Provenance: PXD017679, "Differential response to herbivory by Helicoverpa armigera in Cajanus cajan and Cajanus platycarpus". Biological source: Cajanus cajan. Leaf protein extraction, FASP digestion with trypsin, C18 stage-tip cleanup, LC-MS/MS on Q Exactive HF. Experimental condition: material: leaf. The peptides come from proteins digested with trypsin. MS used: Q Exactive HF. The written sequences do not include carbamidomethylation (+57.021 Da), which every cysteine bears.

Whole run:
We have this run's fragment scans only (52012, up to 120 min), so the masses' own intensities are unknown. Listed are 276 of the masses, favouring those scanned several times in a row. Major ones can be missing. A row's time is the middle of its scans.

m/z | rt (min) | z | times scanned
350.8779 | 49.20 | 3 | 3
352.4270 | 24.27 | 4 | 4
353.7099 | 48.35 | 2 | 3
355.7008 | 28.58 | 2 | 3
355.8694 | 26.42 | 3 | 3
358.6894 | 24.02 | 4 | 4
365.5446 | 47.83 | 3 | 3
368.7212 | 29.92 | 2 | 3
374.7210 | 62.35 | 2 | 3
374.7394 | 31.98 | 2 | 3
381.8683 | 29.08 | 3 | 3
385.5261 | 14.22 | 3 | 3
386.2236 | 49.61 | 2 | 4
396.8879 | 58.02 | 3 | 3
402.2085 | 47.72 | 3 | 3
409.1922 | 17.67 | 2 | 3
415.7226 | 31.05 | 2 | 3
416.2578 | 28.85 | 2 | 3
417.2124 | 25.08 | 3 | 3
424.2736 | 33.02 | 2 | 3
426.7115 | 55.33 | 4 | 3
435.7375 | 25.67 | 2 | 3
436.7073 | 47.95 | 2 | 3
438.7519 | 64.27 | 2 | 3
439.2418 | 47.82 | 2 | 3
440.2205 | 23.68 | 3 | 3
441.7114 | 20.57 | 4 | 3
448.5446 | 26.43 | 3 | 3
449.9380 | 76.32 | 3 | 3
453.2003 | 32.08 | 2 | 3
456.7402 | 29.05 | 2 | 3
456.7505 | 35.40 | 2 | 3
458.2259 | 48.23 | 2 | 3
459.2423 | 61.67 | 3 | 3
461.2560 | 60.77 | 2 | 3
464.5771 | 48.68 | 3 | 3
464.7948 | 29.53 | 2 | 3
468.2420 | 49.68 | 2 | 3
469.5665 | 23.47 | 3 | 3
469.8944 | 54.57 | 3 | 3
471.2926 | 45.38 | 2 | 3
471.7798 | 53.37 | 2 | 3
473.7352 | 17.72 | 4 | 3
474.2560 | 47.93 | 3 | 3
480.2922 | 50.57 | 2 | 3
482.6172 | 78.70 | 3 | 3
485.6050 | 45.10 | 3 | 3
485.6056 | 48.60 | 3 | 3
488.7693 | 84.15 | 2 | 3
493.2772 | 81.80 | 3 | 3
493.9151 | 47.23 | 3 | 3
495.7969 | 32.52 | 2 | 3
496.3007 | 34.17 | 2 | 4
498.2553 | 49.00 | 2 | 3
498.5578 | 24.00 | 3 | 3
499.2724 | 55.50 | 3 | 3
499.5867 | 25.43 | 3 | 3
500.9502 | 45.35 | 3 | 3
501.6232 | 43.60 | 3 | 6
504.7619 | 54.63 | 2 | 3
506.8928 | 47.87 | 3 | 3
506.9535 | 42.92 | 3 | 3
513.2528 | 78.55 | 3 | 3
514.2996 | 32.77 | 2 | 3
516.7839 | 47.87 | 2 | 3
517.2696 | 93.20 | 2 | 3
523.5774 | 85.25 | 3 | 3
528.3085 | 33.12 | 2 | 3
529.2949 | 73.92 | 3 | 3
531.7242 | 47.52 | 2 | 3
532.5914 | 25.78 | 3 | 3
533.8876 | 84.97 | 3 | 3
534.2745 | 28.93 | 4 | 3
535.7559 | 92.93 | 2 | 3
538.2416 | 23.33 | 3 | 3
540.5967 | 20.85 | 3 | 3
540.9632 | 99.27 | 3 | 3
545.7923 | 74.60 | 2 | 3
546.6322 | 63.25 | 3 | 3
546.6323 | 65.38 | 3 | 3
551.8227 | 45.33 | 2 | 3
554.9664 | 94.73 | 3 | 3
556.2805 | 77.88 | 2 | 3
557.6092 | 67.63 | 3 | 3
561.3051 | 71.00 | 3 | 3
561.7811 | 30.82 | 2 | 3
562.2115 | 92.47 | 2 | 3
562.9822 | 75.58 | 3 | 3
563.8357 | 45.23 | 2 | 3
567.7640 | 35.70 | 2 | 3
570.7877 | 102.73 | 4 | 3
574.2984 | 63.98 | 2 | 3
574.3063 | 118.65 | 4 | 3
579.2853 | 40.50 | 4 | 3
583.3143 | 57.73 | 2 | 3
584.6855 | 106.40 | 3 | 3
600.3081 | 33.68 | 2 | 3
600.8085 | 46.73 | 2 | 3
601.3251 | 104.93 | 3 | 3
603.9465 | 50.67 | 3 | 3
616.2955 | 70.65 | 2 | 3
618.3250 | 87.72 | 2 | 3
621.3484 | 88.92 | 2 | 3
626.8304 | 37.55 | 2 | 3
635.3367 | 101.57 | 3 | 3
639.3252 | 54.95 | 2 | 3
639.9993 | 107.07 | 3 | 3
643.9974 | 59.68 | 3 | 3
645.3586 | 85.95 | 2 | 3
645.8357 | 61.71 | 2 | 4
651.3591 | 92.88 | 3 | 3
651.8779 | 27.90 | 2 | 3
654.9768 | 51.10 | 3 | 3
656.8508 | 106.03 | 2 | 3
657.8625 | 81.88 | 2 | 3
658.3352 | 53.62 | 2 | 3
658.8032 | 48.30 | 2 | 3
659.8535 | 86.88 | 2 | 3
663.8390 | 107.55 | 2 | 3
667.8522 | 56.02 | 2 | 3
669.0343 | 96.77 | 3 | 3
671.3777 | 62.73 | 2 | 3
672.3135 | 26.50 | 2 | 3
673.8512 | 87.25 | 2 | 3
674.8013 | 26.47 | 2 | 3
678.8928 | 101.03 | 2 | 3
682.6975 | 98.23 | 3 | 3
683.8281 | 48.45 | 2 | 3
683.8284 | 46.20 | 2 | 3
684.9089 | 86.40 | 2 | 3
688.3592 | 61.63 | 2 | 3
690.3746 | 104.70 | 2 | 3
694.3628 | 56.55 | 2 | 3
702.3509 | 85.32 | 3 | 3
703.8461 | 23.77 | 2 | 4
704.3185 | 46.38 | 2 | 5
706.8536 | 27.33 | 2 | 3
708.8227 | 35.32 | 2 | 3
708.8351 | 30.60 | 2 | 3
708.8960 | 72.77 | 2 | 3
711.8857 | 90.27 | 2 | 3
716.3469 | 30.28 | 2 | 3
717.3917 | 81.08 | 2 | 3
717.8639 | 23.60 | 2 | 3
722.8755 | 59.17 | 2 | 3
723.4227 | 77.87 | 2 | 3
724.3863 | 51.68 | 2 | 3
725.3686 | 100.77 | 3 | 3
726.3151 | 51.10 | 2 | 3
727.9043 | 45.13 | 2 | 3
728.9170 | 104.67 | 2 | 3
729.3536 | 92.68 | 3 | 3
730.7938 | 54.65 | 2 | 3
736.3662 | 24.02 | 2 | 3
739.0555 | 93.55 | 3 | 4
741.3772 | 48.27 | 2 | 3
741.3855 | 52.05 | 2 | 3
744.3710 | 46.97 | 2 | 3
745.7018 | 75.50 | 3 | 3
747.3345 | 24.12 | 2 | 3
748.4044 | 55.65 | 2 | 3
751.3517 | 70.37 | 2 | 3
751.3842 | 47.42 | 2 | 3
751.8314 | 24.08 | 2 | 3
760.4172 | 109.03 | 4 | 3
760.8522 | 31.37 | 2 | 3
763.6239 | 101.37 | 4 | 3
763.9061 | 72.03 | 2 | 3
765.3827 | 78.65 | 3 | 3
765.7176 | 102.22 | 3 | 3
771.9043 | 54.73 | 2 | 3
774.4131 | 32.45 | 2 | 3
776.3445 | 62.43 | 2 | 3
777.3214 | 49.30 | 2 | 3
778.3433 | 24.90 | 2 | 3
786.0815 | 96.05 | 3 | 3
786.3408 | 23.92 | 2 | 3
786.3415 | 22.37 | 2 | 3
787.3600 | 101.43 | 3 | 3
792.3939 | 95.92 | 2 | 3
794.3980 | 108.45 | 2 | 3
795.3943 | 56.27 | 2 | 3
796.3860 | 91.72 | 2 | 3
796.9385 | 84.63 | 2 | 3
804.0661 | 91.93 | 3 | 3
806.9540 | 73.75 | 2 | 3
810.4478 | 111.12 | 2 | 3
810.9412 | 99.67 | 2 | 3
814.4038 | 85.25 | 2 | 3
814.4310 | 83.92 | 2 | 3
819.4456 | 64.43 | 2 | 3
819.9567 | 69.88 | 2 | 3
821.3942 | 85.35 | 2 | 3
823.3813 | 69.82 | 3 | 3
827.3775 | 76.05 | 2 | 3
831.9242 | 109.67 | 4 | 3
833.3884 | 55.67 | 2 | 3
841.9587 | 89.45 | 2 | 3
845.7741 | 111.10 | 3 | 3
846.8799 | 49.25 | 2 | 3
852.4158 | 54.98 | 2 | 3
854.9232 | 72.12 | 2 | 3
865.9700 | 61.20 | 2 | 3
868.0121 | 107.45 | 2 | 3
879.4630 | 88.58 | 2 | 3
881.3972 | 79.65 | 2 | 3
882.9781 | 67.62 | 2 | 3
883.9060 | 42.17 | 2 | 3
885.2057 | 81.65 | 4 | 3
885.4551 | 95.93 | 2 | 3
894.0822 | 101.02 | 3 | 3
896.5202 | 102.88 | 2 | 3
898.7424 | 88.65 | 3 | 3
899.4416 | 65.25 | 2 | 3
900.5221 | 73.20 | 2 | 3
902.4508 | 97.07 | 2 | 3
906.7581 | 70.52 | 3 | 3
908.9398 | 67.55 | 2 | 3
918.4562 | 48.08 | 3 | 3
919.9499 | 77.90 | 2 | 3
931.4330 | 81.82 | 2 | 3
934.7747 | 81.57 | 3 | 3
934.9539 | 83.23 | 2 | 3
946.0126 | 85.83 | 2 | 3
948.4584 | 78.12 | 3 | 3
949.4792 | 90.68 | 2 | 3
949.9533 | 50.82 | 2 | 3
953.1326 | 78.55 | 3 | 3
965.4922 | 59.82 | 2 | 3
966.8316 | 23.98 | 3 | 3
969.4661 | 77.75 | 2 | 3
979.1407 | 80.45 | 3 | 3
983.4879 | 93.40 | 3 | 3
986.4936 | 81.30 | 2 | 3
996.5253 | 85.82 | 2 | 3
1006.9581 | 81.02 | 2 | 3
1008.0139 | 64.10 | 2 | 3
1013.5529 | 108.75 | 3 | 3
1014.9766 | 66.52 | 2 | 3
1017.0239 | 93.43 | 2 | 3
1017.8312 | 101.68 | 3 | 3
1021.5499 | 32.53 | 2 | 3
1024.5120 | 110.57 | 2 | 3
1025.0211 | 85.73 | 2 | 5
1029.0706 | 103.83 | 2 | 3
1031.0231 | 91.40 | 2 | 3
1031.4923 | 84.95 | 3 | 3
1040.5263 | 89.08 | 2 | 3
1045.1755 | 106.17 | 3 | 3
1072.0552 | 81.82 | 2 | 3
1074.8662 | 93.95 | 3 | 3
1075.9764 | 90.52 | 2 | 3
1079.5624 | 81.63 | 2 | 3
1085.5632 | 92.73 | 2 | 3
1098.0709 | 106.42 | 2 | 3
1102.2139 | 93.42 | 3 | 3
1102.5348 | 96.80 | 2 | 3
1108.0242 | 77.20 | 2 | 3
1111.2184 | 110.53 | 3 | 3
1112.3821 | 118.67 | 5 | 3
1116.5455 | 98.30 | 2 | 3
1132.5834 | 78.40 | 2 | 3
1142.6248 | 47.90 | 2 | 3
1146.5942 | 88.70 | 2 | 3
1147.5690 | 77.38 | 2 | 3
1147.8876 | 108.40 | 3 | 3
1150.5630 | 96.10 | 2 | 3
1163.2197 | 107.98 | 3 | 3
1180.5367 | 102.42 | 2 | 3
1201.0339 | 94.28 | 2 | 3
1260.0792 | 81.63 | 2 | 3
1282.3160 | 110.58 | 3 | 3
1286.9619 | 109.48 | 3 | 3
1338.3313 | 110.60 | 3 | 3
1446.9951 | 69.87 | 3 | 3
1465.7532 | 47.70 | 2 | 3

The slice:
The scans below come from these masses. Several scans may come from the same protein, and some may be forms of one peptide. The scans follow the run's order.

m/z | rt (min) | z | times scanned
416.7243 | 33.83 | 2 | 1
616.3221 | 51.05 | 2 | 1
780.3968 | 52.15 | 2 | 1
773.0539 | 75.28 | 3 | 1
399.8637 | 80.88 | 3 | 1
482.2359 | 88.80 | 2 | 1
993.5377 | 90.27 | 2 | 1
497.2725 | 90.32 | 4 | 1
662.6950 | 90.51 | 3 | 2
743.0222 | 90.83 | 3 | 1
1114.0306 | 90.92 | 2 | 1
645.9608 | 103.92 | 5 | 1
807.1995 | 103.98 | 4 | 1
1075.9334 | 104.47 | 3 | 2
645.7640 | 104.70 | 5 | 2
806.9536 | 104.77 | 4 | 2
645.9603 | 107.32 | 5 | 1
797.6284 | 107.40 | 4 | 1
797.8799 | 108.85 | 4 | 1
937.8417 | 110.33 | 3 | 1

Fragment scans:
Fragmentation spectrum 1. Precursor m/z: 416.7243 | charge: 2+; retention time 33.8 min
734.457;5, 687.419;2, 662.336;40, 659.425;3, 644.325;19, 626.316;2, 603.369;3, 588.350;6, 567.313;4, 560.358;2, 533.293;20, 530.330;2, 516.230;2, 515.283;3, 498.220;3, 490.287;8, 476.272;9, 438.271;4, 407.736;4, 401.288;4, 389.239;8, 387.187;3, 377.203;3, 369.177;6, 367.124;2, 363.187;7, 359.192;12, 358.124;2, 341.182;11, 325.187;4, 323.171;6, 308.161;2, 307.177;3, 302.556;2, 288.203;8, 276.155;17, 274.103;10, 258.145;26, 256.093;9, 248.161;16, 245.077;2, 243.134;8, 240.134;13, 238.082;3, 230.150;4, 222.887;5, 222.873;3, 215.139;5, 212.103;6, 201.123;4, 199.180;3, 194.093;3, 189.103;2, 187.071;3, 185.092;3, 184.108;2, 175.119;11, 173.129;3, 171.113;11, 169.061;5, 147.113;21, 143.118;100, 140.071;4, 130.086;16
Proposed peptide: GIEGSLEK - 99%
Interpreted peaks: 143.118 a2; 662.336 y6; 258.145 y2-H2O; 147.113 y1; 533.293 y5; 644.325 y6-H2O; 276.155 y2; 130.086 y1-NH3; 171.113 b2; 274.103 internal EGS; 256.093 internal EGS-H2O; 476.272 y4; 243.134 internal IE; 389.239 y3; 215.139 internal IE-CO; 169.061 internal EG-H2O; 201.123 internal SL; 187.071 internal EG; 387.187 internal IEGS; 515.283 y5-H2O; 173.129 internal SL-CO

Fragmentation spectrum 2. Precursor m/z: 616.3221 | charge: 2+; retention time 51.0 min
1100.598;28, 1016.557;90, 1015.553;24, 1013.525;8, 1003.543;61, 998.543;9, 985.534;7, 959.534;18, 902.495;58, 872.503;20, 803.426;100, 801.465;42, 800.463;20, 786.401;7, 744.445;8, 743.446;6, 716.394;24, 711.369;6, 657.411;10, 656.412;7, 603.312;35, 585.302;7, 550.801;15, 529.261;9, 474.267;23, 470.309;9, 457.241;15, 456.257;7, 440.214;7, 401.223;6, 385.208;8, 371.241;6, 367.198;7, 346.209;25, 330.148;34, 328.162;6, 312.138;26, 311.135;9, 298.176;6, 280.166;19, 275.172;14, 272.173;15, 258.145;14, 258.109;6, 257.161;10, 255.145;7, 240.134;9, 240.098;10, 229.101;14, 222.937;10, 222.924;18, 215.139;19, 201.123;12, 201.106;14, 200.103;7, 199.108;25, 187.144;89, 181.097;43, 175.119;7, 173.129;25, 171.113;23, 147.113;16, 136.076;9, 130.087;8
Proposed peptide: MPTVSIEQAQK - 99%
Interpreted peaks: 803.426 y7; 1003.543 y9; 902.495 y8; 181.097 internal PT-H2O; 603.312 y5; 330.148 b3; 1100.598 y10; 312.138 b3-H2O; 199.108 internal PT; 346.209 y3; 173.129 internal TV-CO; 716.394 y6; 171.113 internal PT-CO; 474.267 y4; 280.166 internal PTV-H2O; 147.113 y1; 457.241 y4-NH3; 550.801 y10++; 229.101 b2; 275.172 y2; 201.106 a2; 258.145 y2-NH3; 201.123 internal TV; 257.161 y2-H2O; 240.098 internal EQ-H2O; 130.087 y1-NH3; 385.208 internal PTVS; 200.103 internal QA; 585.302 y5-H2O; 456.257 y4-H2O; 985.534 y9-H2O; 786.401 y7-NH3; 298.176 internal PTV; 328.162 internal QAQ; 258.109 internal EQ

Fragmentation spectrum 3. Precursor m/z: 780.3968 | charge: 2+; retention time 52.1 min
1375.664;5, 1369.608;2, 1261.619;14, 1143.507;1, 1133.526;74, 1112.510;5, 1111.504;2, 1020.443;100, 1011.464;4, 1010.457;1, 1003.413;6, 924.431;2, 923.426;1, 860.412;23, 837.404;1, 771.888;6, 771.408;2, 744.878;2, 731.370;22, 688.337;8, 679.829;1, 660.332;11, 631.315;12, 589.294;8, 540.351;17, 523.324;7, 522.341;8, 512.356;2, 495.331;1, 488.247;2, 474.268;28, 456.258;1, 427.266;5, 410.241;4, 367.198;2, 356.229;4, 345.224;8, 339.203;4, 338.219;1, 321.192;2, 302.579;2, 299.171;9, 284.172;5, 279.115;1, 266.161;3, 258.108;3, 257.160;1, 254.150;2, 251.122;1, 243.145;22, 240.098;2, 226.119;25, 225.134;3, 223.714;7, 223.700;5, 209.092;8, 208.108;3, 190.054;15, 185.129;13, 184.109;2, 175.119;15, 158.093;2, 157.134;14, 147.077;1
Proposed peptide: ALNKLCEAADEAVR - 99%
Interpreted peaks: 1020.443 y9; 1133.526 y10; 474.268 y4; 860.412 y8; 731.370 y7; 243.145 internal NK; 540.351 b5; 175.119 y1; 157.134 a2; 1261.619 y11; 185.129 b2; 631.315 y11++; 660.332 y6; 299.171 b3; 522.341 b5-H2O; 688.337 y12++; 589.294 y5; 345.224 y3; 523.324 b5-NH3; 771.888 prec-NH3++; 1003.413 y9-NH3; 1375.664 y12; 427.266 b4; 356.229 internal LNK; 410.241 b4-NH3; 258.108 internal AAD; 744.878 y13++; 512.356 a5; 158.093 y1-NH3; 257.160 y2-NH3; 456.258 y4-H2O; 679.829 y12-NH3++

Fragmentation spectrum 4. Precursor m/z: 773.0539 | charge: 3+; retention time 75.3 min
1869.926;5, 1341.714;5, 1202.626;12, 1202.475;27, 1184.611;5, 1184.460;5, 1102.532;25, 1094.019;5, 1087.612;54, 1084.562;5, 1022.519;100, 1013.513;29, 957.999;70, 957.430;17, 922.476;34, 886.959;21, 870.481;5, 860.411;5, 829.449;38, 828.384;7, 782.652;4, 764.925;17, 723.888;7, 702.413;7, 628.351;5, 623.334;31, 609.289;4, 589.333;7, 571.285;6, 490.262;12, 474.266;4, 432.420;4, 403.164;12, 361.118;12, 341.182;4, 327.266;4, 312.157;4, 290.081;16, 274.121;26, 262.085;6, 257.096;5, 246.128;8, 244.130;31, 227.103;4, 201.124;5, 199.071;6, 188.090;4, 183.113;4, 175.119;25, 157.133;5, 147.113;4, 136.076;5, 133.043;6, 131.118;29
Proposed peptide: LCEAADEAVRN(+0.98)GSQLLVLSDR - 95%
Interpreted peaks: 1022.519 y19++; 957.999 y18++; 1087.612 y10; 829.449 y15++; 922.476 y17++; 1013.513 y19-H2O++; 274.121 b2; 175.119 y1; 1102.532 y20++; 886.959 y16++; 764.925 y14++; 290.081 internal CE; 403.164 b3; 490.262 y4; 361.118 internal CEA; 1202.626 y11; 246.128 a2; 589.333 y5; 702.413 y6; 262.085 internal CE-CO; 133.043 immonium C(cam); 1341.714 y12-NH3; 1094.019 y20-NH3++; 201.124 internal LS; 183.113 internal LS-H2O

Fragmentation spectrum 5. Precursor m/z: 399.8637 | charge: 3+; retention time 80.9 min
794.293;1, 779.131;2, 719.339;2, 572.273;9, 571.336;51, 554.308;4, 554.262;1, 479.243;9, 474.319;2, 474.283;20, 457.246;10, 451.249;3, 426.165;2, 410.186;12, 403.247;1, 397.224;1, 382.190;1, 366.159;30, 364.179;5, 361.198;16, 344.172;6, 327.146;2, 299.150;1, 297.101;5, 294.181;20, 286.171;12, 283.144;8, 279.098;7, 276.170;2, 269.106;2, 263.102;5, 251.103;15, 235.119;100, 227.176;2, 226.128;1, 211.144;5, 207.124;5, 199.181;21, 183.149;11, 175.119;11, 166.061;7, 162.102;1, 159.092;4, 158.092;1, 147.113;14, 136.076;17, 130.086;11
Proposed peptide: PHMLFDYFK - 99%
Interpreted peaks: 235.119 b2; 366.159 b3; 294.181 y2; 136.076 immonium Y; 251.103 internal DY-CO; 147.113 y1; 130.086 y1-NH3; 457.246 y3; 572.273 y4; 479.243 b4; 279.098 internal DY; 207.124 a2; 263.102 internal FD; 451.249 a4; 276.170 y2-H2O; 269.106 internal HM; 426.165 internal FDY; 719.339 y5; 382.190 internal HML; 554.262 y4-H2O

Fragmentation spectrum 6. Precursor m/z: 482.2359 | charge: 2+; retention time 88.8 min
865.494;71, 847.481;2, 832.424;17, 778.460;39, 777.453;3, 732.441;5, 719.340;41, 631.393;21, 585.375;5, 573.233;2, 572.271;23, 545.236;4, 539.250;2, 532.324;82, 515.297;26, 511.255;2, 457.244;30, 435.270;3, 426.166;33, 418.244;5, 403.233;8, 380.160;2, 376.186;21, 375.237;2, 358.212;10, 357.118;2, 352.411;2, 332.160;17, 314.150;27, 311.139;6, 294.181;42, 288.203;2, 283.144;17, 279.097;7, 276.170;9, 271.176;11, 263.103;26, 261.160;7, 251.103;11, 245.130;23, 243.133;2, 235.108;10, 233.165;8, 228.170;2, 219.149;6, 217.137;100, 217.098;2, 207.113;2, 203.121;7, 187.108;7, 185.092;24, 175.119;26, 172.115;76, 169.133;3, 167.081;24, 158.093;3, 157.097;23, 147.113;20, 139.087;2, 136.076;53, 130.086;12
Relative to scan 5, this peptide measures about 234.11 Da lighter. The peaks in common include scan 5's y1, y2, y3, y4 and y5. Moved by the same mass: scan 5's b4 to 245.130 (b2 here).
Proposed peptide: MLFDYFK - 99%
Interpreted peaks: 217.137 a2; 136.076 immonium Y; 294.181 y2; 719.340 y5; 426.166 internal FDY; 457.244 y3; 572.271 y4; 245.130 b2; 376.186 internal LFD; 147.113 y1; 832.424 y6; 130.086 y1-NH3; 276.170 y2-H2O; 573.233 internal FDYF; 539.250 internal LFDY

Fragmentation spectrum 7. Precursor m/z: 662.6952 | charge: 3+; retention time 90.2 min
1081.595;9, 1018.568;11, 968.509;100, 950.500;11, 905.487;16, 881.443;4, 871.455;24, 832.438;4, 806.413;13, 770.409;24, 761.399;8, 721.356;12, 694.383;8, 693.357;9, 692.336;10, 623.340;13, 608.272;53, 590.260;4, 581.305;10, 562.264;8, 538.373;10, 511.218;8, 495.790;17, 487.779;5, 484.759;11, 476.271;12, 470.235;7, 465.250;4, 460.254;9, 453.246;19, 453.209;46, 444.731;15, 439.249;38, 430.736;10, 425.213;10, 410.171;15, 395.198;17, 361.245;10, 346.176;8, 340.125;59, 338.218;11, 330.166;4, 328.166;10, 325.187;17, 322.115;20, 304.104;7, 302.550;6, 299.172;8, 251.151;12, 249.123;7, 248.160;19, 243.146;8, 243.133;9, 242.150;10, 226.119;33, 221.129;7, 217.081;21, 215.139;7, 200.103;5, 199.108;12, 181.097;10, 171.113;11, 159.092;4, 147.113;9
Proposed peptide: DSHLKPQVLPTFFDITK - 99%
Interpreted peaks: 968.509 y8; 340.125 b3; 608.272 internal PTFFD; 453.209 b4; 226.119 internal PQ; 770.409 y6; 871.455 y7; 322.115 b3-H2O; 248.160 y2; 453.246 b8++; 325.187 internal PQV; 395.198 b7-NH3++; 905.487 b8; 444.731 b8-NH3++; 410.171 internal FFD; 806.413 b7; 623.340 y5; 476.271 y4; 199.108 internal PT; 721.356 internal PTFFDI; 251.151 internal HL; 484.759 y8++; 1018.568 b9; 171.113 internal PT-CO; 950.500 y8-H2O; 581.305 b5; 361.245 y3; 181.097 internal PT-H2O; 328.166 internal PTF-H2O; 425.213 a4; 147.113 y1; 1081.595 y9; 346.176 internal PTF; 694.383 y12-H2O++; 511.218 internal TFFD; 249.123 internal TF; 215.139 internal IT; 221.129 internal TF-CO; 330.166 internal DIT

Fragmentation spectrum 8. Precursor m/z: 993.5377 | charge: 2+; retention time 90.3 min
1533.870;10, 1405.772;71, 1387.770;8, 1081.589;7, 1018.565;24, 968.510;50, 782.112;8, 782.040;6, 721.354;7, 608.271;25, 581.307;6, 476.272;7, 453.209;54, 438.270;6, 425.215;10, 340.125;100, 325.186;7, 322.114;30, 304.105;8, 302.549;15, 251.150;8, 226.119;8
The same neutral mass as scan 7, in a different charge state and at about the same time. Recurring here: that scan's b3, b4, b5, b9, y4, y8 and y9.
Proposed peptide: DSHLKPQVLPTFFDITK - 90%
Interpreted peaks: 340.125 b3; 1405.772 y12; 453.209 b4; 968.510 y8; 322.114 b3-H2O; 608.271 internal PTFFD; 1018.565 b9; 1533.870 y13; 425.215 a4; 1387.770 y12-H2O; 226.119 internal PQ; 251.150 internal HL; 325.186 internal PQV; 476.272 y4; 1081.589 y9; 721.354 internal PTFFDI; 581.307 b5; 438.270 internal PQVL

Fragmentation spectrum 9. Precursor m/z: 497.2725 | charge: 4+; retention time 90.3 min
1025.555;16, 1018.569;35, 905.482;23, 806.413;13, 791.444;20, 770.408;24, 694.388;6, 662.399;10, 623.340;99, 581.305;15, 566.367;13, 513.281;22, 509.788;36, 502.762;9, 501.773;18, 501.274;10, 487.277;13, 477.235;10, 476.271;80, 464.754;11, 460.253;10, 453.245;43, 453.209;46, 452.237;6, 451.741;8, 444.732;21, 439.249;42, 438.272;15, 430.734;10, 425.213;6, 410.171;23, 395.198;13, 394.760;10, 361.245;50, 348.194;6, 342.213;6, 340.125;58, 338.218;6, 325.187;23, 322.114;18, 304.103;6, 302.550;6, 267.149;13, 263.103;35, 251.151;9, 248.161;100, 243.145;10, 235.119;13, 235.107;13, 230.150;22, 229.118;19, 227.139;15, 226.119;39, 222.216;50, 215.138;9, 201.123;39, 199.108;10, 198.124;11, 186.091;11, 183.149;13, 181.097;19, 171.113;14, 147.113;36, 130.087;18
The same neutral mass as scan 8, in a different charge state and at about the same time. Recurring here: that scan's b3, b4, b5, b9 and y4.
Proposed peptide: DSHLKPQVLPTFFDITK - 99%
Interpreted peaks: 248.161 y2; 623.340 y5; 476.271 y4; 340.125 b3; 361.245 y3; 453.209 b4; 453.245 b8++; 201.123 internal DI-CO; 226.119 internal PQ; 147.113 y1; 509.788 b9++; 263.103 internal FD; 1018.569 b9; 770.408 y6; 905.482 b8; 410.171 internal FFD; 325.187 internal PQV; 230.150 y2-H2O; 444.732 b8-NH3++; 229.118 internal DI; 181.097 internal PT-H2O; 322.114 b3-H2O; 130.087 y1-NH3; 581.305 b5; 438.272 internal PQVL; 171.113 internal PT-CO; 395.198 b7-NH3++; 235.107 internal FD-CO; 806.413 b7; 198.124 internal PQ-CO; 501.274 b9-NH3++; 477.235 internal FDIT; 199.108 internal PT; 215.138 internal IT; 251.151 internal HL; 425.213 a4; 694.388 y12-H2O++

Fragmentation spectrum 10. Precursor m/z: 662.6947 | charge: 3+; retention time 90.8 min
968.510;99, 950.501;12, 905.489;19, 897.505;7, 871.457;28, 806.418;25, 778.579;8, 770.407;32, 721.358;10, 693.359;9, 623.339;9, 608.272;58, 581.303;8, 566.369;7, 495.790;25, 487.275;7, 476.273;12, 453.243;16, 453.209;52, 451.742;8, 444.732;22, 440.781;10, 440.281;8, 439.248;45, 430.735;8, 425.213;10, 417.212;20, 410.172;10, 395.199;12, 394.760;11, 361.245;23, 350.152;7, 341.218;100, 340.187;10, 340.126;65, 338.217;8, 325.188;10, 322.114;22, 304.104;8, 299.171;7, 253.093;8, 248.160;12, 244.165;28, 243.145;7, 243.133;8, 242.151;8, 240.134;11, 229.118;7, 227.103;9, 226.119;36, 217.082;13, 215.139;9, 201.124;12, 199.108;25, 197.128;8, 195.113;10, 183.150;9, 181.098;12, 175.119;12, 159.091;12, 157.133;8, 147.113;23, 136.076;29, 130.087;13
The same neutral mass as scan 9, in a different charge state and at about the same time. Shared peaks include scan 9's b8, b8++, y1, y2, y3, y4, y5 and y6.
Proposed peptide: DSHLKPQVLPTFFDITK - 99%
Interpreted peaks: 341.218 internal QVL; 968.510 y8; 340.126 b3; 608.272 internal PTFFD; 453.209 b4; 226.119 internal PQ; 770.407 y6; 871.457 y7; 199.108 internal PT; 806.418 b7; 147.113 y1; 361.245 y3; 444.732 b8-NH3++; 322.114 b3-H2O; 905.489 b8; 453.243 b8++; 130.087 y1-NH3; 181.098 internal PT-H2O; 950.501 y8-H2O; 395.199 b7-NH3++; 248.160 y2; 201.124 internal DI-CO; 476.273 y4; 425.213 a4; 410.172 internal FFD; 325.188 internal PQV; 721.358 internal PTFFDI; 215.139 internal IT; 623.339 y5; 197.128 internal IT-H2O; 581.303 b5; 229.118 internal DI

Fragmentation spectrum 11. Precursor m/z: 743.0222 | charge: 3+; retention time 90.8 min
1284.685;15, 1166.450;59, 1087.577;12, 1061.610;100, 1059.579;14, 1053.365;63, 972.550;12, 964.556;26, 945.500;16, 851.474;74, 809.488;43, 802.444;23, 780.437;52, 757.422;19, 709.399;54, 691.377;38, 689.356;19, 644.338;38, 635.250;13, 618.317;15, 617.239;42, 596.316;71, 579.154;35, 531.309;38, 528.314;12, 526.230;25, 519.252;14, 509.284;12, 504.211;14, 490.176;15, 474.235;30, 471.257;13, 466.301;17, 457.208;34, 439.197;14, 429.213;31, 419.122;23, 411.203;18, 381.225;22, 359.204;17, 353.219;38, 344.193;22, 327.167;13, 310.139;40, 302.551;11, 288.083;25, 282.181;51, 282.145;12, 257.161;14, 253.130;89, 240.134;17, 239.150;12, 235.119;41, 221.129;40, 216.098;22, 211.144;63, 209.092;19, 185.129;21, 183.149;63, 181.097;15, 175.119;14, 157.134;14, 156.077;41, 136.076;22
Proposed peptide: EPTFCMGDDIPLAALSQKPH - 99%
Interpreted peaks: 1061.610 y10; 253.130 y2; 851.474 y8; 596.316 y5; 183.149 internal IP-CO; 211.144 internal IP; 1053.365 b9; 1166.450 b10; 709.399 y6; 780.437 y7; 282.181 internal PLA; 617.239 b5-H2O; 235.119 y2-H2O; 156.077 y1; 310.139 b3-H2O; 353.219 internal PLAA; 531.309 y10++; 457.208 b4-H2O; 964.556 y9; 288.083 internal GDD; 419.122 internal MGDD; 216.098 internal SQ; 344.193 internal SQK; 381.225 y3; 185.129 internal LA; 209.092 b2-H2O; 466.301 internal PLAAL; 157.134 internal LA-CO; 257.161 internal QK; 635.250 b5; 509.284 y4

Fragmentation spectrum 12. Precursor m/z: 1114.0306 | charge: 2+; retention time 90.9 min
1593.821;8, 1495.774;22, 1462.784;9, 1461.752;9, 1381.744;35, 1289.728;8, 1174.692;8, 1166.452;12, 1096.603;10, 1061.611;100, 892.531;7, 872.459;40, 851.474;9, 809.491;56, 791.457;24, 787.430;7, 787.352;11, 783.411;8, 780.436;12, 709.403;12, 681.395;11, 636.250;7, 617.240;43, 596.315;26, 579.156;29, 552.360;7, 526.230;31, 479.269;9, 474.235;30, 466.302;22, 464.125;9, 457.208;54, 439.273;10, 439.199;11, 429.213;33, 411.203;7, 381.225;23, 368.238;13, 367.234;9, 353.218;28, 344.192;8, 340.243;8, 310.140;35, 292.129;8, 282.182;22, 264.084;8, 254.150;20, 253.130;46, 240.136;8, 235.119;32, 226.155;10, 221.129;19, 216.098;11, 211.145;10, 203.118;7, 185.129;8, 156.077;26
The same neutral mass as scan 11, at another charge and at about the same time. Shared peaks include that scan's y1, y2, y3, y5, y6, y7, y8 and y10.
Proposed peptide: EPTFCMGDDIPLAALSQKPH - 99%
Interpreted peaks: 1061.611 y10; 457.208 b4-H2O; 253.130 y2; 617.240 b5-H2O; 310.140 b3-H2O; 235.119 y2-H2O; 353.218 internal PLAA; 156.077 y1; 596.315 y5; 381.225 y3; 282.182 internal PLA; 466.302 internal PLAAL; 709.403 y6; 1166.452 b10; 780.436 y7; 851.474 y8; 464.125 internal CMGD; 344.192 internal SQK; 1174.692 y11; 1289.728 y12

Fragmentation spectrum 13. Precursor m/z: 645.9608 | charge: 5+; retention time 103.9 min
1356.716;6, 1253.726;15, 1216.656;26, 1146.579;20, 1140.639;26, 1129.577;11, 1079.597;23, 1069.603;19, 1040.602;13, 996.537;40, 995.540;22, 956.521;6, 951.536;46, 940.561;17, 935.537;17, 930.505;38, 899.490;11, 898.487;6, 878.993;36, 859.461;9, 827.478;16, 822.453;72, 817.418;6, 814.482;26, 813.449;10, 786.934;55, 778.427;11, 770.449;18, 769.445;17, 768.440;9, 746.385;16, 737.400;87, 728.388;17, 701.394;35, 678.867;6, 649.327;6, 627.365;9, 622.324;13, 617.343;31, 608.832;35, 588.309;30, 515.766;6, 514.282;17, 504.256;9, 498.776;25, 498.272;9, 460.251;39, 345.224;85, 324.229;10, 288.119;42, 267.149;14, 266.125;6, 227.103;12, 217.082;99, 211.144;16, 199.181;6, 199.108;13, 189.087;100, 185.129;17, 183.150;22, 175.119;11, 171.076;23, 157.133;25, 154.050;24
Proposed peptide: SEALEPTHPAIPILLAVGTVHQHLIQN(+0.98)GLR - 98%
Interpreted peaks: 189.087 a2; 217.082 b2; 737.400 y13++; 345.224 y3; 822.453 y15++; 786.934 y14++; 951.536 y8; 288.119 b3; 460.251 y4; 878.993 y16++; 701.394 y6; 608.832 y10++; 617.343 internal PTHPAI; 588.309 y5; 814.482 y7; 1216.656 y10; 157.133 internal AL-CO; 1079.597 y9; 183.150 internal IP-CO; 1146.579 b11; 728.388 y13-H2O++; 185.129 internal AL; 935.537 y17++; 211.144 internal IP; 622.324 b12++; 199.108 internal PT; 1040.602 y19++; 227.103 internal EP; 175.119 y1; 778.427 y14-NH3++; 813.449 y15-H2O++; 324.229 internal IPI; 504.256 internal PTHPA; 1356.716 b13; 266.125 internal HQ; 678.867 b13++

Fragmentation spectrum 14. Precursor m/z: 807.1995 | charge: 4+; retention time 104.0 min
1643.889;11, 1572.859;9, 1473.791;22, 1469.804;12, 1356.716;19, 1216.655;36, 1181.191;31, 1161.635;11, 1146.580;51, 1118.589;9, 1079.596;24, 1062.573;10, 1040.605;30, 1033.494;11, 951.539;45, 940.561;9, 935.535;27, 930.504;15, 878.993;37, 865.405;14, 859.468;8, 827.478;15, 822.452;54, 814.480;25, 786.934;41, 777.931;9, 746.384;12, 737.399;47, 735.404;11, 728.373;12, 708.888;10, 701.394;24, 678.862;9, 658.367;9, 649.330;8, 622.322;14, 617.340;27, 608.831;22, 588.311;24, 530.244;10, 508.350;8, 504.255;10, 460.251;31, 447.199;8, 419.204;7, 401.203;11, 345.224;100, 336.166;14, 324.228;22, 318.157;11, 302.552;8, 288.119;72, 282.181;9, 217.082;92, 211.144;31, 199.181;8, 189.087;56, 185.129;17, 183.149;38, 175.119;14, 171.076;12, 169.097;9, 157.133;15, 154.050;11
Same neutral mass as scan 13, at another charge and at about the same time. The peaks in common include that scan's y10, y10++, y13++, y14++, y15++, y16++, y17++ and y19++.
Proposed peptide: SEALEPTHPAIPILLAVGTVHQHLIQN(+0.98)GLR - 99%
Interpreted peaks: 345.224 y3; 217.082 b2; 288.119 b3; 189.087 a2; 822.452 y15++; 1146.580 b11; 737.399 y13++; 951.539 y8; 786.934 y14++; 183.149 internal IP-CO; 878.993 y16++; 1216.655 y10; 1181.191 y22++; 460.251 y4; 211.144 internal IP; 1040.605 y19++; 617.340 internal PTHPAI; 935.535 y17++; 814.480 y7; 588.311 y5; 701.394 y6; 1079.596 y9; 324.228 internal IPI; 1473.791 y13; 608.831 y10++; 1356.716 b13; 185.129 internal AL; 157.133 internal AL-CO; 622.322 b12++; 175.119 y1; 865.405 b8; 336.166 internal PTH; 1469.804 b14; 401.203 b4; 1033.494 b10; 735.404 b14++; 1643.889 y15; 318.157 internal PTH-H2O; 504.255 internal PTHPA; 530.244 b5; 1062.573 y9-NH3; 708.888 y12++; 678.862 b13++; 1572.859 y14; 1118.589 a11; 282.181 internal PAI; 169.097 internal PA; 777.931 y14-H2O++; 658.367 y11++; 508.350 internal PILLA

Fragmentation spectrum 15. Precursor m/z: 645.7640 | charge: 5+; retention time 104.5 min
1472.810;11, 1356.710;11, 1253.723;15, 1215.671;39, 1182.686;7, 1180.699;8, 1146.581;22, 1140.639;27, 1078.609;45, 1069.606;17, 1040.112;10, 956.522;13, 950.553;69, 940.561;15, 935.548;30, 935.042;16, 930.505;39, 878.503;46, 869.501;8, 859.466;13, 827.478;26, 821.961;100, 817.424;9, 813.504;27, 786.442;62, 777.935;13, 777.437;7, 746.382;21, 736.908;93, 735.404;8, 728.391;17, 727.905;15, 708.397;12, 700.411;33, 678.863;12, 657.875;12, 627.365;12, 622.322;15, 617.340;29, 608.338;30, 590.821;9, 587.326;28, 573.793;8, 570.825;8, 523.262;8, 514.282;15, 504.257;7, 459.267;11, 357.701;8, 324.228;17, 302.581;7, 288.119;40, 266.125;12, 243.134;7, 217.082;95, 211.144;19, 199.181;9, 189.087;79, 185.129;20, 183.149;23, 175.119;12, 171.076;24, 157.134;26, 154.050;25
Relative to scan 13, this peptide measures about 0.98 Da lighter. The peaks in common include that scan's b2, b3, b11, b12++, b13, b13++ and y1. Moved by the same mass: scan 13's y4 to 459.267, y5 to 587.326, y6 to 700.411, y8 to 950.553, y9 to 1078.609.
Proposed peptide: SEALEPTHPAIPILLAVGTVHQHLIQNGLR - 99%
Interpreted peaks: 821.961 y15++; 217.082 b2; 736.908 y13++; 189.087 a2; 950.553 y8; 786.442 y14++; 878.503 y16++; 1078.609 y9; 288.119 b3; 1215.671 y10; 700.411 y6; 608.338 y10++; 935.548 y17++ isotope; 617.340 internal PTHPAI; 587.326 y5; 157.134 internal AL-CO; 183.149 internal IP-CO; 1146.581 b11; 185.129 internal AL; 211.144 internal IP; 728.391 y13-NH3++; 324.228 internal IPI; 935.042 y17++; 727.905 y13-H2O++; 622.322 b12++; 777.935 y14-NH3++; 175.119 y1; 657.875 y11++; 708.397 y12++; 678.863 b13++; 266.125 internal HQ; 459.267 y4; 1356.710 b13; 1472.810 y13; 1040.112 y19++; 573.793 b11++; 1180.699 y22++; 735.404 b14++; 869.501 y16-H2O++; 504.257 internal PTHPA; 777.437 y14-H2O++; 243.134 internal LE

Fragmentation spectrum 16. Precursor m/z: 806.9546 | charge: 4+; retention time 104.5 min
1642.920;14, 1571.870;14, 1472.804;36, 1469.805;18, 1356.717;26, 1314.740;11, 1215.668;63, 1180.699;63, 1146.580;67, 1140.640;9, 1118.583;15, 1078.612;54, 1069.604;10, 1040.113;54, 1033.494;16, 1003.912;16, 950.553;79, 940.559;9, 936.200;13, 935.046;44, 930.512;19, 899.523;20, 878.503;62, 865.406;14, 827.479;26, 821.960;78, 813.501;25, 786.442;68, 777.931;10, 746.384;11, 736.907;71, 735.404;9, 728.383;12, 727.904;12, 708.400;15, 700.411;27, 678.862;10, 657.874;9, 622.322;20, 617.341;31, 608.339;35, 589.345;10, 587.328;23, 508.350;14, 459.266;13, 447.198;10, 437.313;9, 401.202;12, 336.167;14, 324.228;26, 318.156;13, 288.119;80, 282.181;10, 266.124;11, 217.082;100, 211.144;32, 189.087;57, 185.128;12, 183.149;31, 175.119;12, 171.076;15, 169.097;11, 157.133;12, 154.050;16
Same neutral mass as scan 15, at another charge and at about the same time. The peaks in common include scan 15's y13, y13++, y14++, y15++, y16++, y17++, y19++ and y22++.
Proposed peptide: SEALEPTHPAIPILLAVGTVHQHLIQNGLR - 99%
Interpreted peaks: 217.082 b2; 288.119 b3; 950.553 y8; 821.960 y15++; 736.907 y13++; 786.442 y14++; 1146.580 b11; 1215.668 y10; 1180.699 y22++; 878.503 y16++; 189.087 a2; 1040.113 y19++; 1078.612 y9; 935.046 y17++; 1472.804 y13; 608.339 y10++; 211.144 internal IP; 183.149 internal IP-CO; 617.341 internal PTHPAI; 700.411 y6; 324.228 internal IPI; 1356.717 b13; 813.501 y7; 587.328 y5; 622.322 b12++; 1469.805 b14; 1033.494 b10; 1118.583 a11; 708.400 y12++; 1642.920 y15; 508.350 internal PILLA; 865.406 b8; 336.167 internal PTH; 1571.870 y14; 459.266 y4; 318.156 internal PTH-H2O; 727.904 y13-H2O++; 175.119 y1; 157.133 internal AL-CO; 401.202 b4; 185.128 internal AL; 266.124 internal HQ; 169.097 internal PA; 1314.740 y11; 777.931 y14-NH3++; 678.862 b13++; 282.181 internal PAI; 735.404 b14++; 657.874 y11++; 437.313 internal IPIL

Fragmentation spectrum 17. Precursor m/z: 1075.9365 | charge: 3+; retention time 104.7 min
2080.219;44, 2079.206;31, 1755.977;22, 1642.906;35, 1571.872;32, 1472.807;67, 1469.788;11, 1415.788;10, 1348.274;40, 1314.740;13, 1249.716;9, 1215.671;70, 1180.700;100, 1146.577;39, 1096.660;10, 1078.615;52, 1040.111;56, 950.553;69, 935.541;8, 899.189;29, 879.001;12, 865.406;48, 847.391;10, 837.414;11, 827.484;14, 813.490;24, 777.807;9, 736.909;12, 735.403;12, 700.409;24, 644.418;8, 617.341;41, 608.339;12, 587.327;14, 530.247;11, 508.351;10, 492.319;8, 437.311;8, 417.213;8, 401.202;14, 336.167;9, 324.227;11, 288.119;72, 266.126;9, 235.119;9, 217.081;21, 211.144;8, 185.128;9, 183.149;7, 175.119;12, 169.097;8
Proposed peptide: SEALEPTHPAIPILLAVGTVHQHLIQNGLR at M+1 - 99%
Interpreted peaks: 1180.700 y22++; 288.119 b3; 1215.671 y10; 950.553 y8; 1472.807 y13; 1040.111 y19++; 1078.615 y9; 865.406 b8; 2080.219 y19 isotope; 617.341 internal PTHPAI; 1348.274 y25++; 1146.577 b11; 1642.906 y15; 1571.872 y14; 2079.206 y19; 700.409 y6; 813.490 y7; 1755.977 y16; 217.081 b2; 401.202 b4; 587.327 y5; 1314.740 y11; 736.909 y13++; 175.119 y1; 608.339 y10++; 735.403 b14++; 1469.788 b14; 530.247 b5; 837.414 a8; 324.227 internal IPI; 847.391 b8-H2O; 1096.660 y20++; 508.351 internal PILLA; 1415.788 y12; 185.128 internal AL; 235.119 internal HP; 336.167 internal PTH; 266.126 internal HQ; 437.311 internal IPIL; 492.319 internal PAIPI; 211.144 internal IP; 169.097 internal PA; 183.149 internal IP-CO

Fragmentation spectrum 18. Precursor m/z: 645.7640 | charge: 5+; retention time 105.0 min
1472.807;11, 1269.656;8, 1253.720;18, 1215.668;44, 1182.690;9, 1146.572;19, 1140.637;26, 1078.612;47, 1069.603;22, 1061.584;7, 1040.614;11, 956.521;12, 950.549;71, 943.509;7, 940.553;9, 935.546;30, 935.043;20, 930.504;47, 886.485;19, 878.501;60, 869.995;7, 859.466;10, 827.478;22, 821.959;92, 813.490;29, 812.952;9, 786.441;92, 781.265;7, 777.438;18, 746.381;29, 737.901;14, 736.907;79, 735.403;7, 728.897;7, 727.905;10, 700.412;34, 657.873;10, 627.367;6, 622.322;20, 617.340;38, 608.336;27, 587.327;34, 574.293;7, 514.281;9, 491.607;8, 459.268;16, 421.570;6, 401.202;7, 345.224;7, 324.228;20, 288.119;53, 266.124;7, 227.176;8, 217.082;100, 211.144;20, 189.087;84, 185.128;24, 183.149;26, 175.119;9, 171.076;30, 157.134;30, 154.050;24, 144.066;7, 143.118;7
Same precursor as scan 15. The peaks in common include scan 15's y10++, y11++, y13, y13++, y14++, y15++, y16++ and y17++.
Proposed peptide: SEALEPTHPAIPILLAVGTVHQHLIQNGLR - 99%
Interpreted peaks: 217.082 b2; 821.959 y15++; 786.441 y14++; 189.087 a2; 736.907 y13++; 950.549 y8; 878.501 y16++; 288.119 b3; 1078.612 y9; 1215.668 y10; 617.340 internal PTHPAI; 700.412 y6; 587.327 y5; 935.546 y17++ isotope; 157.134 internal AL-CO; 813.490 y7; 608.336 y10++; 183.149 internal IP-CO; 185.128 internal AL; 211.144 internal IP; 935.043 y17++; 324.228 internal IPI; 622.322 b12++; 1146.572 b11; 777.438 y14-H2O++; 459.268 y4; 1472.807 y13; 657.873 y11++; 727.905 y13-H2O++; 812.952 y15-H2O++; 175.119 y1; 491.607 y13+++; 227.176 internal IL; 735.403 b14++; 401.202 b4; 1061.584 y9-NH3; 266.124 internal HQ; 869.995 y16-NH3++; 345.224 y3

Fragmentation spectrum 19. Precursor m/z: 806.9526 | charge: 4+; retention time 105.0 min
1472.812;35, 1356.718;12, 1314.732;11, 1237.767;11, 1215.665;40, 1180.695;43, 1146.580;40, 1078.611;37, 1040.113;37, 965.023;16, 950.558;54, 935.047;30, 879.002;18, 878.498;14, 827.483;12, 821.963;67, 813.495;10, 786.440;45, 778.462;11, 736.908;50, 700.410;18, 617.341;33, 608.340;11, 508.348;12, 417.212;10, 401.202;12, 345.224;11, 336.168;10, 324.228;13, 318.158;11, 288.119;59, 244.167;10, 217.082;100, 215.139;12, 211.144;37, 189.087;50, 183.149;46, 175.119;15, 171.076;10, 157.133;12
Same neutral mass as scan 15, in a different charge state. The peaks in common include that scan's y13, y13++, y14++, y15++, y16++, y17++, y19++ and y22++.
Proposed peptide: SEALEPTHPAIPILLAVGTVHQHLIQNGLR - 99%
Interpreted peaks: 217.082 b2; 821.963 y15++; 288.119 b3; 950.558 y8; 736.908 y13++; 189.087 a2; 183.149 internal IP-CO; 786.440 y14++; 1180.695 y22++; 1215.665 y10; 1146.580 b11; 1078.611 y9; 1040.113 y19++; 211.144 internal IP; 1472.812 y13; 617.341 internal PTHPAI; 935.047 y17++; 879.002 y16++ isotope; 700.410 y6; 175.119 y1; 878.498 y16++; 324.228 internal IPI; 401.202 b4; 1356.718 b13; 508.348 internal PILLA; 1314.732 y11; 608.340 y10++; 345.224 y3; 318.158 internal PTH-H2O; 813.495 y7; 336.168 internal PTH

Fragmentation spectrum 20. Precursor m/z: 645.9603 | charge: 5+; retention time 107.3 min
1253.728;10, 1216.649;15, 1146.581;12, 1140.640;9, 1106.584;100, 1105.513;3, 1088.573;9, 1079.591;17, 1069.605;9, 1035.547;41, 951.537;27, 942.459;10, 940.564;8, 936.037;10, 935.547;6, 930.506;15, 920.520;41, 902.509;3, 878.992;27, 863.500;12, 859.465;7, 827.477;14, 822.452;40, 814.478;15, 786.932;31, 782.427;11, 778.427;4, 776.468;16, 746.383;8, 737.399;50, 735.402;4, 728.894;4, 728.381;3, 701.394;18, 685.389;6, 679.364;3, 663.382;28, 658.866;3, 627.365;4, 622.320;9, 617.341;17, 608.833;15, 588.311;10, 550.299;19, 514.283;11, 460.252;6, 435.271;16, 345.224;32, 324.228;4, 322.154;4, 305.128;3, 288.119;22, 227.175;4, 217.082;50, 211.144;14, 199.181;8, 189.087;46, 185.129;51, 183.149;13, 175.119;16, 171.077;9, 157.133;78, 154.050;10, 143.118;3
Same precursor as scan 13, but 3 min later. Recurring here: scan 13's y8, y9, y10, y10++, y13++, y14++, y15++ and y16++.
Proposed peptide: SEALEPTHPAIPILLAVGTVHQHLIQN(+0.98)GLR - 98%
Interpreted peaks: 157.133 internal AL-CO; 185.129 internal AL; 217.082 b2; 737.399 y13++; 189.087 a2; 822.452 y15++; 345.224 y3; 786.932 y14++; 951.537 y8; 878.992 y16++; 288.119 b3; 701.394 y6; 1079.591 y9; 617.341 internal PTHPAI; 175.119 y1; 814.478 y7; 1216.649 y10; 608.833 y10++; 211.144 internal IP; 183.149 internal IP-CO; 1146.581 b11; 588.311 y5; 622.320 b12++; 199.181 internal IL-CO; 460.252 y4; 324.228 internal IPI; 728.894 y13-NH3++; 735.402 b14++; 778.427 y14-NH3++; 227.175 internal IL

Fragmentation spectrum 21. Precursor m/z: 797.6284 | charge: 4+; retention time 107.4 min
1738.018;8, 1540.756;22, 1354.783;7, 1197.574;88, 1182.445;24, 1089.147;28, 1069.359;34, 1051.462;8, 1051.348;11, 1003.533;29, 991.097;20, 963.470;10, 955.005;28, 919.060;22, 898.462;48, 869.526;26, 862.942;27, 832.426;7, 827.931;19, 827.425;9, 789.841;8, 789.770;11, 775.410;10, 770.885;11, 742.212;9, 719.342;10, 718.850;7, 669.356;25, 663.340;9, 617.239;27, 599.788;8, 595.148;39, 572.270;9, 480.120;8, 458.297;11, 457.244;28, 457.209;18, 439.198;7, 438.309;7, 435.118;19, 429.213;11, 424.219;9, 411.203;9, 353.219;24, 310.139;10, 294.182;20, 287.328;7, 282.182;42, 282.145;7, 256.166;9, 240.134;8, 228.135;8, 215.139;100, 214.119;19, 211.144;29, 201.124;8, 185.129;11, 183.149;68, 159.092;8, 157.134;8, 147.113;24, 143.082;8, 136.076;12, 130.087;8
Relative to scan 5, the neutral mass is about 1989.92 Da heavier. Recurring here: scan 5's y1, y2, y3, y4 and y5.
Proposed peptide: EPTFCM(+15.99)GDDIPLAALSQKPHMLFDYFK - 99%
Interpreted peaks: 1197.574 y9; 183.149 internal IP-CO; 898.462 y15++; 282.182 internal PLA; 1069.359 b9; 211.144 internal IP; 1003.533 y17++; 955.005 y16++; 457.244 y3; 617.239 b5-H2O; 862.942 y14++; 669.356 y17+++; 1182.445 b10; 353.219 internal PLAA; 147.113 y1; 1540.756 y12; 294.182 y2; 435.118 internal M(+15.99)GDD; 457.209 b4-H2O; 136.076 immonium Y; 1051.348 b9-H2O; 185.129 internal LA; 770.885 y12++; 310.139 b3-H2O; 963.470 y7; 719.342 y5; 663.340 y10++; 827.425 y13++; 572.270 y4; 256.166 internal LAA; 201.124 internal LS; 480.120 internal CM(+15.99)GD; 157.134 internal LA-CO; 143.082 internal AA; 130.087 y1-NH3; 832.426 y6; 718.850 y11-NH3++

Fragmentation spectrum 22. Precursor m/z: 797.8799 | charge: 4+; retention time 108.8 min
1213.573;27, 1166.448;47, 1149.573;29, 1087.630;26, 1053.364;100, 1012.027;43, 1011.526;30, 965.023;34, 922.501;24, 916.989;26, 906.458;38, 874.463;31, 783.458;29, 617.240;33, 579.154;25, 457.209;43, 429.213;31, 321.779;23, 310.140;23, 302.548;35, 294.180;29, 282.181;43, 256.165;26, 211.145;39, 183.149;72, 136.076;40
Proposed peptide: EPTFCMGDDIPLAALSQKPHM(+15.99)LFDYFK at M+1 - 60% or another sequence or form - 40%
Interpreted peaks: 1053.364 b9; 183.149 internal IP-CO; 1166.448 b10; 282.181 internal PLA; 457.209 b4-H2O; 1012.027 y17++ isotope; 136.076 immonium Y; 211.145 internal IP; 906.458 y15++; 617.240 b5-H2O; 874.463 y15-CH4SO++; 1011.526 y17++; 294.180 y2; 1149.573 y9-CH4SO; 1213.573 y9; 256.165 internal LAA; 310.140 b3-H2O

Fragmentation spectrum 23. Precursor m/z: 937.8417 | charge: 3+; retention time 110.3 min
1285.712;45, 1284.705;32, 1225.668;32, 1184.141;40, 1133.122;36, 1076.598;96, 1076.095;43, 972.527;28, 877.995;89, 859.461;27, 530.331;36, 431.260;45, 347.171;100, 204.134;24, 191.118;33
Proposed peptide: FAQVTNPAIDPLREGLVMSLEVNIGK - 90%
Interpreted peaks: 347.171 b3; 1076.598 y20++ isotope; 877.995 y16++; 431.260 y4; 1076.095 y20++; 1133.122 y21++; 530.331 y5; 191.118 a2; 204.134 y2

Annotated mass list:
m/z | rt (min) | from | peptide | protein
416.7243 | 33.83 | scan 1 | GIEGSLEK | glutamate synthase (ferredoxin) (A0A151RUY7)
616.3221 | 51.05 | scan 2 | MPTVSIEQAQK | glutamate synthase (ferredoxin) (A0A151RUY7)
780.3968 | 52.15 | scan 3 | ALNKLCEAADEAVR | glutamate synthase (ferredoxin) (A0A151RUY7)
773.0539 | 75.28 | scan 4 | LCEAADEAVRN(+0.98)GSQLLVLSDR | glutamate synthase (ferredoxin) (A0A151RUY7)
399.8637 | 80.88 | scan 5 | PHMLFDYFK | glutamate synthase (ferredoxin) (A0A151RUY7)
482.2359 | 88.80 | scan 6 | MLFDYFK | glutamate synthase (ferredoxin) (A0A151RUY7)
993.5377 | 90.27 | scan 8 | DSHLKPQVLPTFFDITK | glutamate synthase (ferredoxin) (A0A151RUY7)
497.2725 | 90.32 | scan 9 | DSHLKPQVLPTFFDITK | glutamate synthase (ferredoxin) (A0A151RUY7)
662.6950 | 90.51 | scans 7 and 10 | DSHLKPQVLPTFFDITK | glutamate synthase (ferredoxin) (A0A151RUY7)
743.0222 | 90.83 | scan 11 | EPTFCMGDDIPLAALSQKPH | glutamate synthase (ferredoxin) (A0A151RUY7)
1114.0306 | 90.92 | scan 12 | EPTFCMGDDIPLAALSQKPH | glutamate synthase (ferredoxin) (A0A151RUY7)
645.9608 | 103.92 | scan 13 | SEALEPTHPAIPILLAVGTVHQHLIQN(+0.98)GLR | glutamate synthase (ferredoxin) (A0A151RUY7)
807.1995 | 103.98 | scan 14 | SEALEPTHPAIPILLAVGTVHQHLIQN(+0.98)GLR | glutamate synthase (ferredoxin) (A0A151RUY7)
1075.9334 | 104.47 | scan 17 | SEALEPTHPAIPILLAVGTVHQHLIQNGLR at M+1 | glutamate synthase (ferredoxin) (A0A151RUY7)
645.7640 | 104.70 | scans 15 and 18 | SEALEPTHPAIPILLAVGTVHQHLIQNGLR | glutamate synthase (ferredoxin) (A0A151RUY7)
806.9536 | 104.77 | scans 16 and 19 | SEALEPTHPAIPILLAVGTVHQHLIQNGLR | glutamate synthase (ferredoxin) (A0A151RUY7)
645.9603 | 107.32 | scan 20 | SEALEPTHPAIPILLAVGTVHQHLIQN(+0.98)GLR | glutamate synthase (ferredoxin) (A0A151RUY7)
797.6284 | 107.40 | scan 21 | EPTFCM(+15.99)GDDIPLAALSQKPHMLFDYFK | glutamate synthase (ferredoxin) (A0A151RUY7)
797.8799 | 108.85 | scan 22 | EPTFCMGDDIPLAALSQKPHM(+15.99)LFDYFK at M+1 (uncertain) | glutamate synthase (ferredoxin) (A0A151RUY7), if the peptide is right
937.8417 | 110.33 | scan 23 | FAQVTNPAIDPLREGLVMSLEVNIGK | glutamate synthase (ferredoxin) (A0A151RUY7)

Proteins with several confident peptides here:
- Scans 1, 2, 3, 4, 5, 6, 7, 8, 9, 10, 11, 12, 13, 14, 15, 16, 17, 18, 19, 20, 21 and 23: 11 peptides of glutamate synthase (ferredoxin) (KK1_032080, A0A151RUY7). These scans cover residues 574-600, 603-628, 661-740 and 796-806 of its 1617 residues. Scan 22 may belong here too.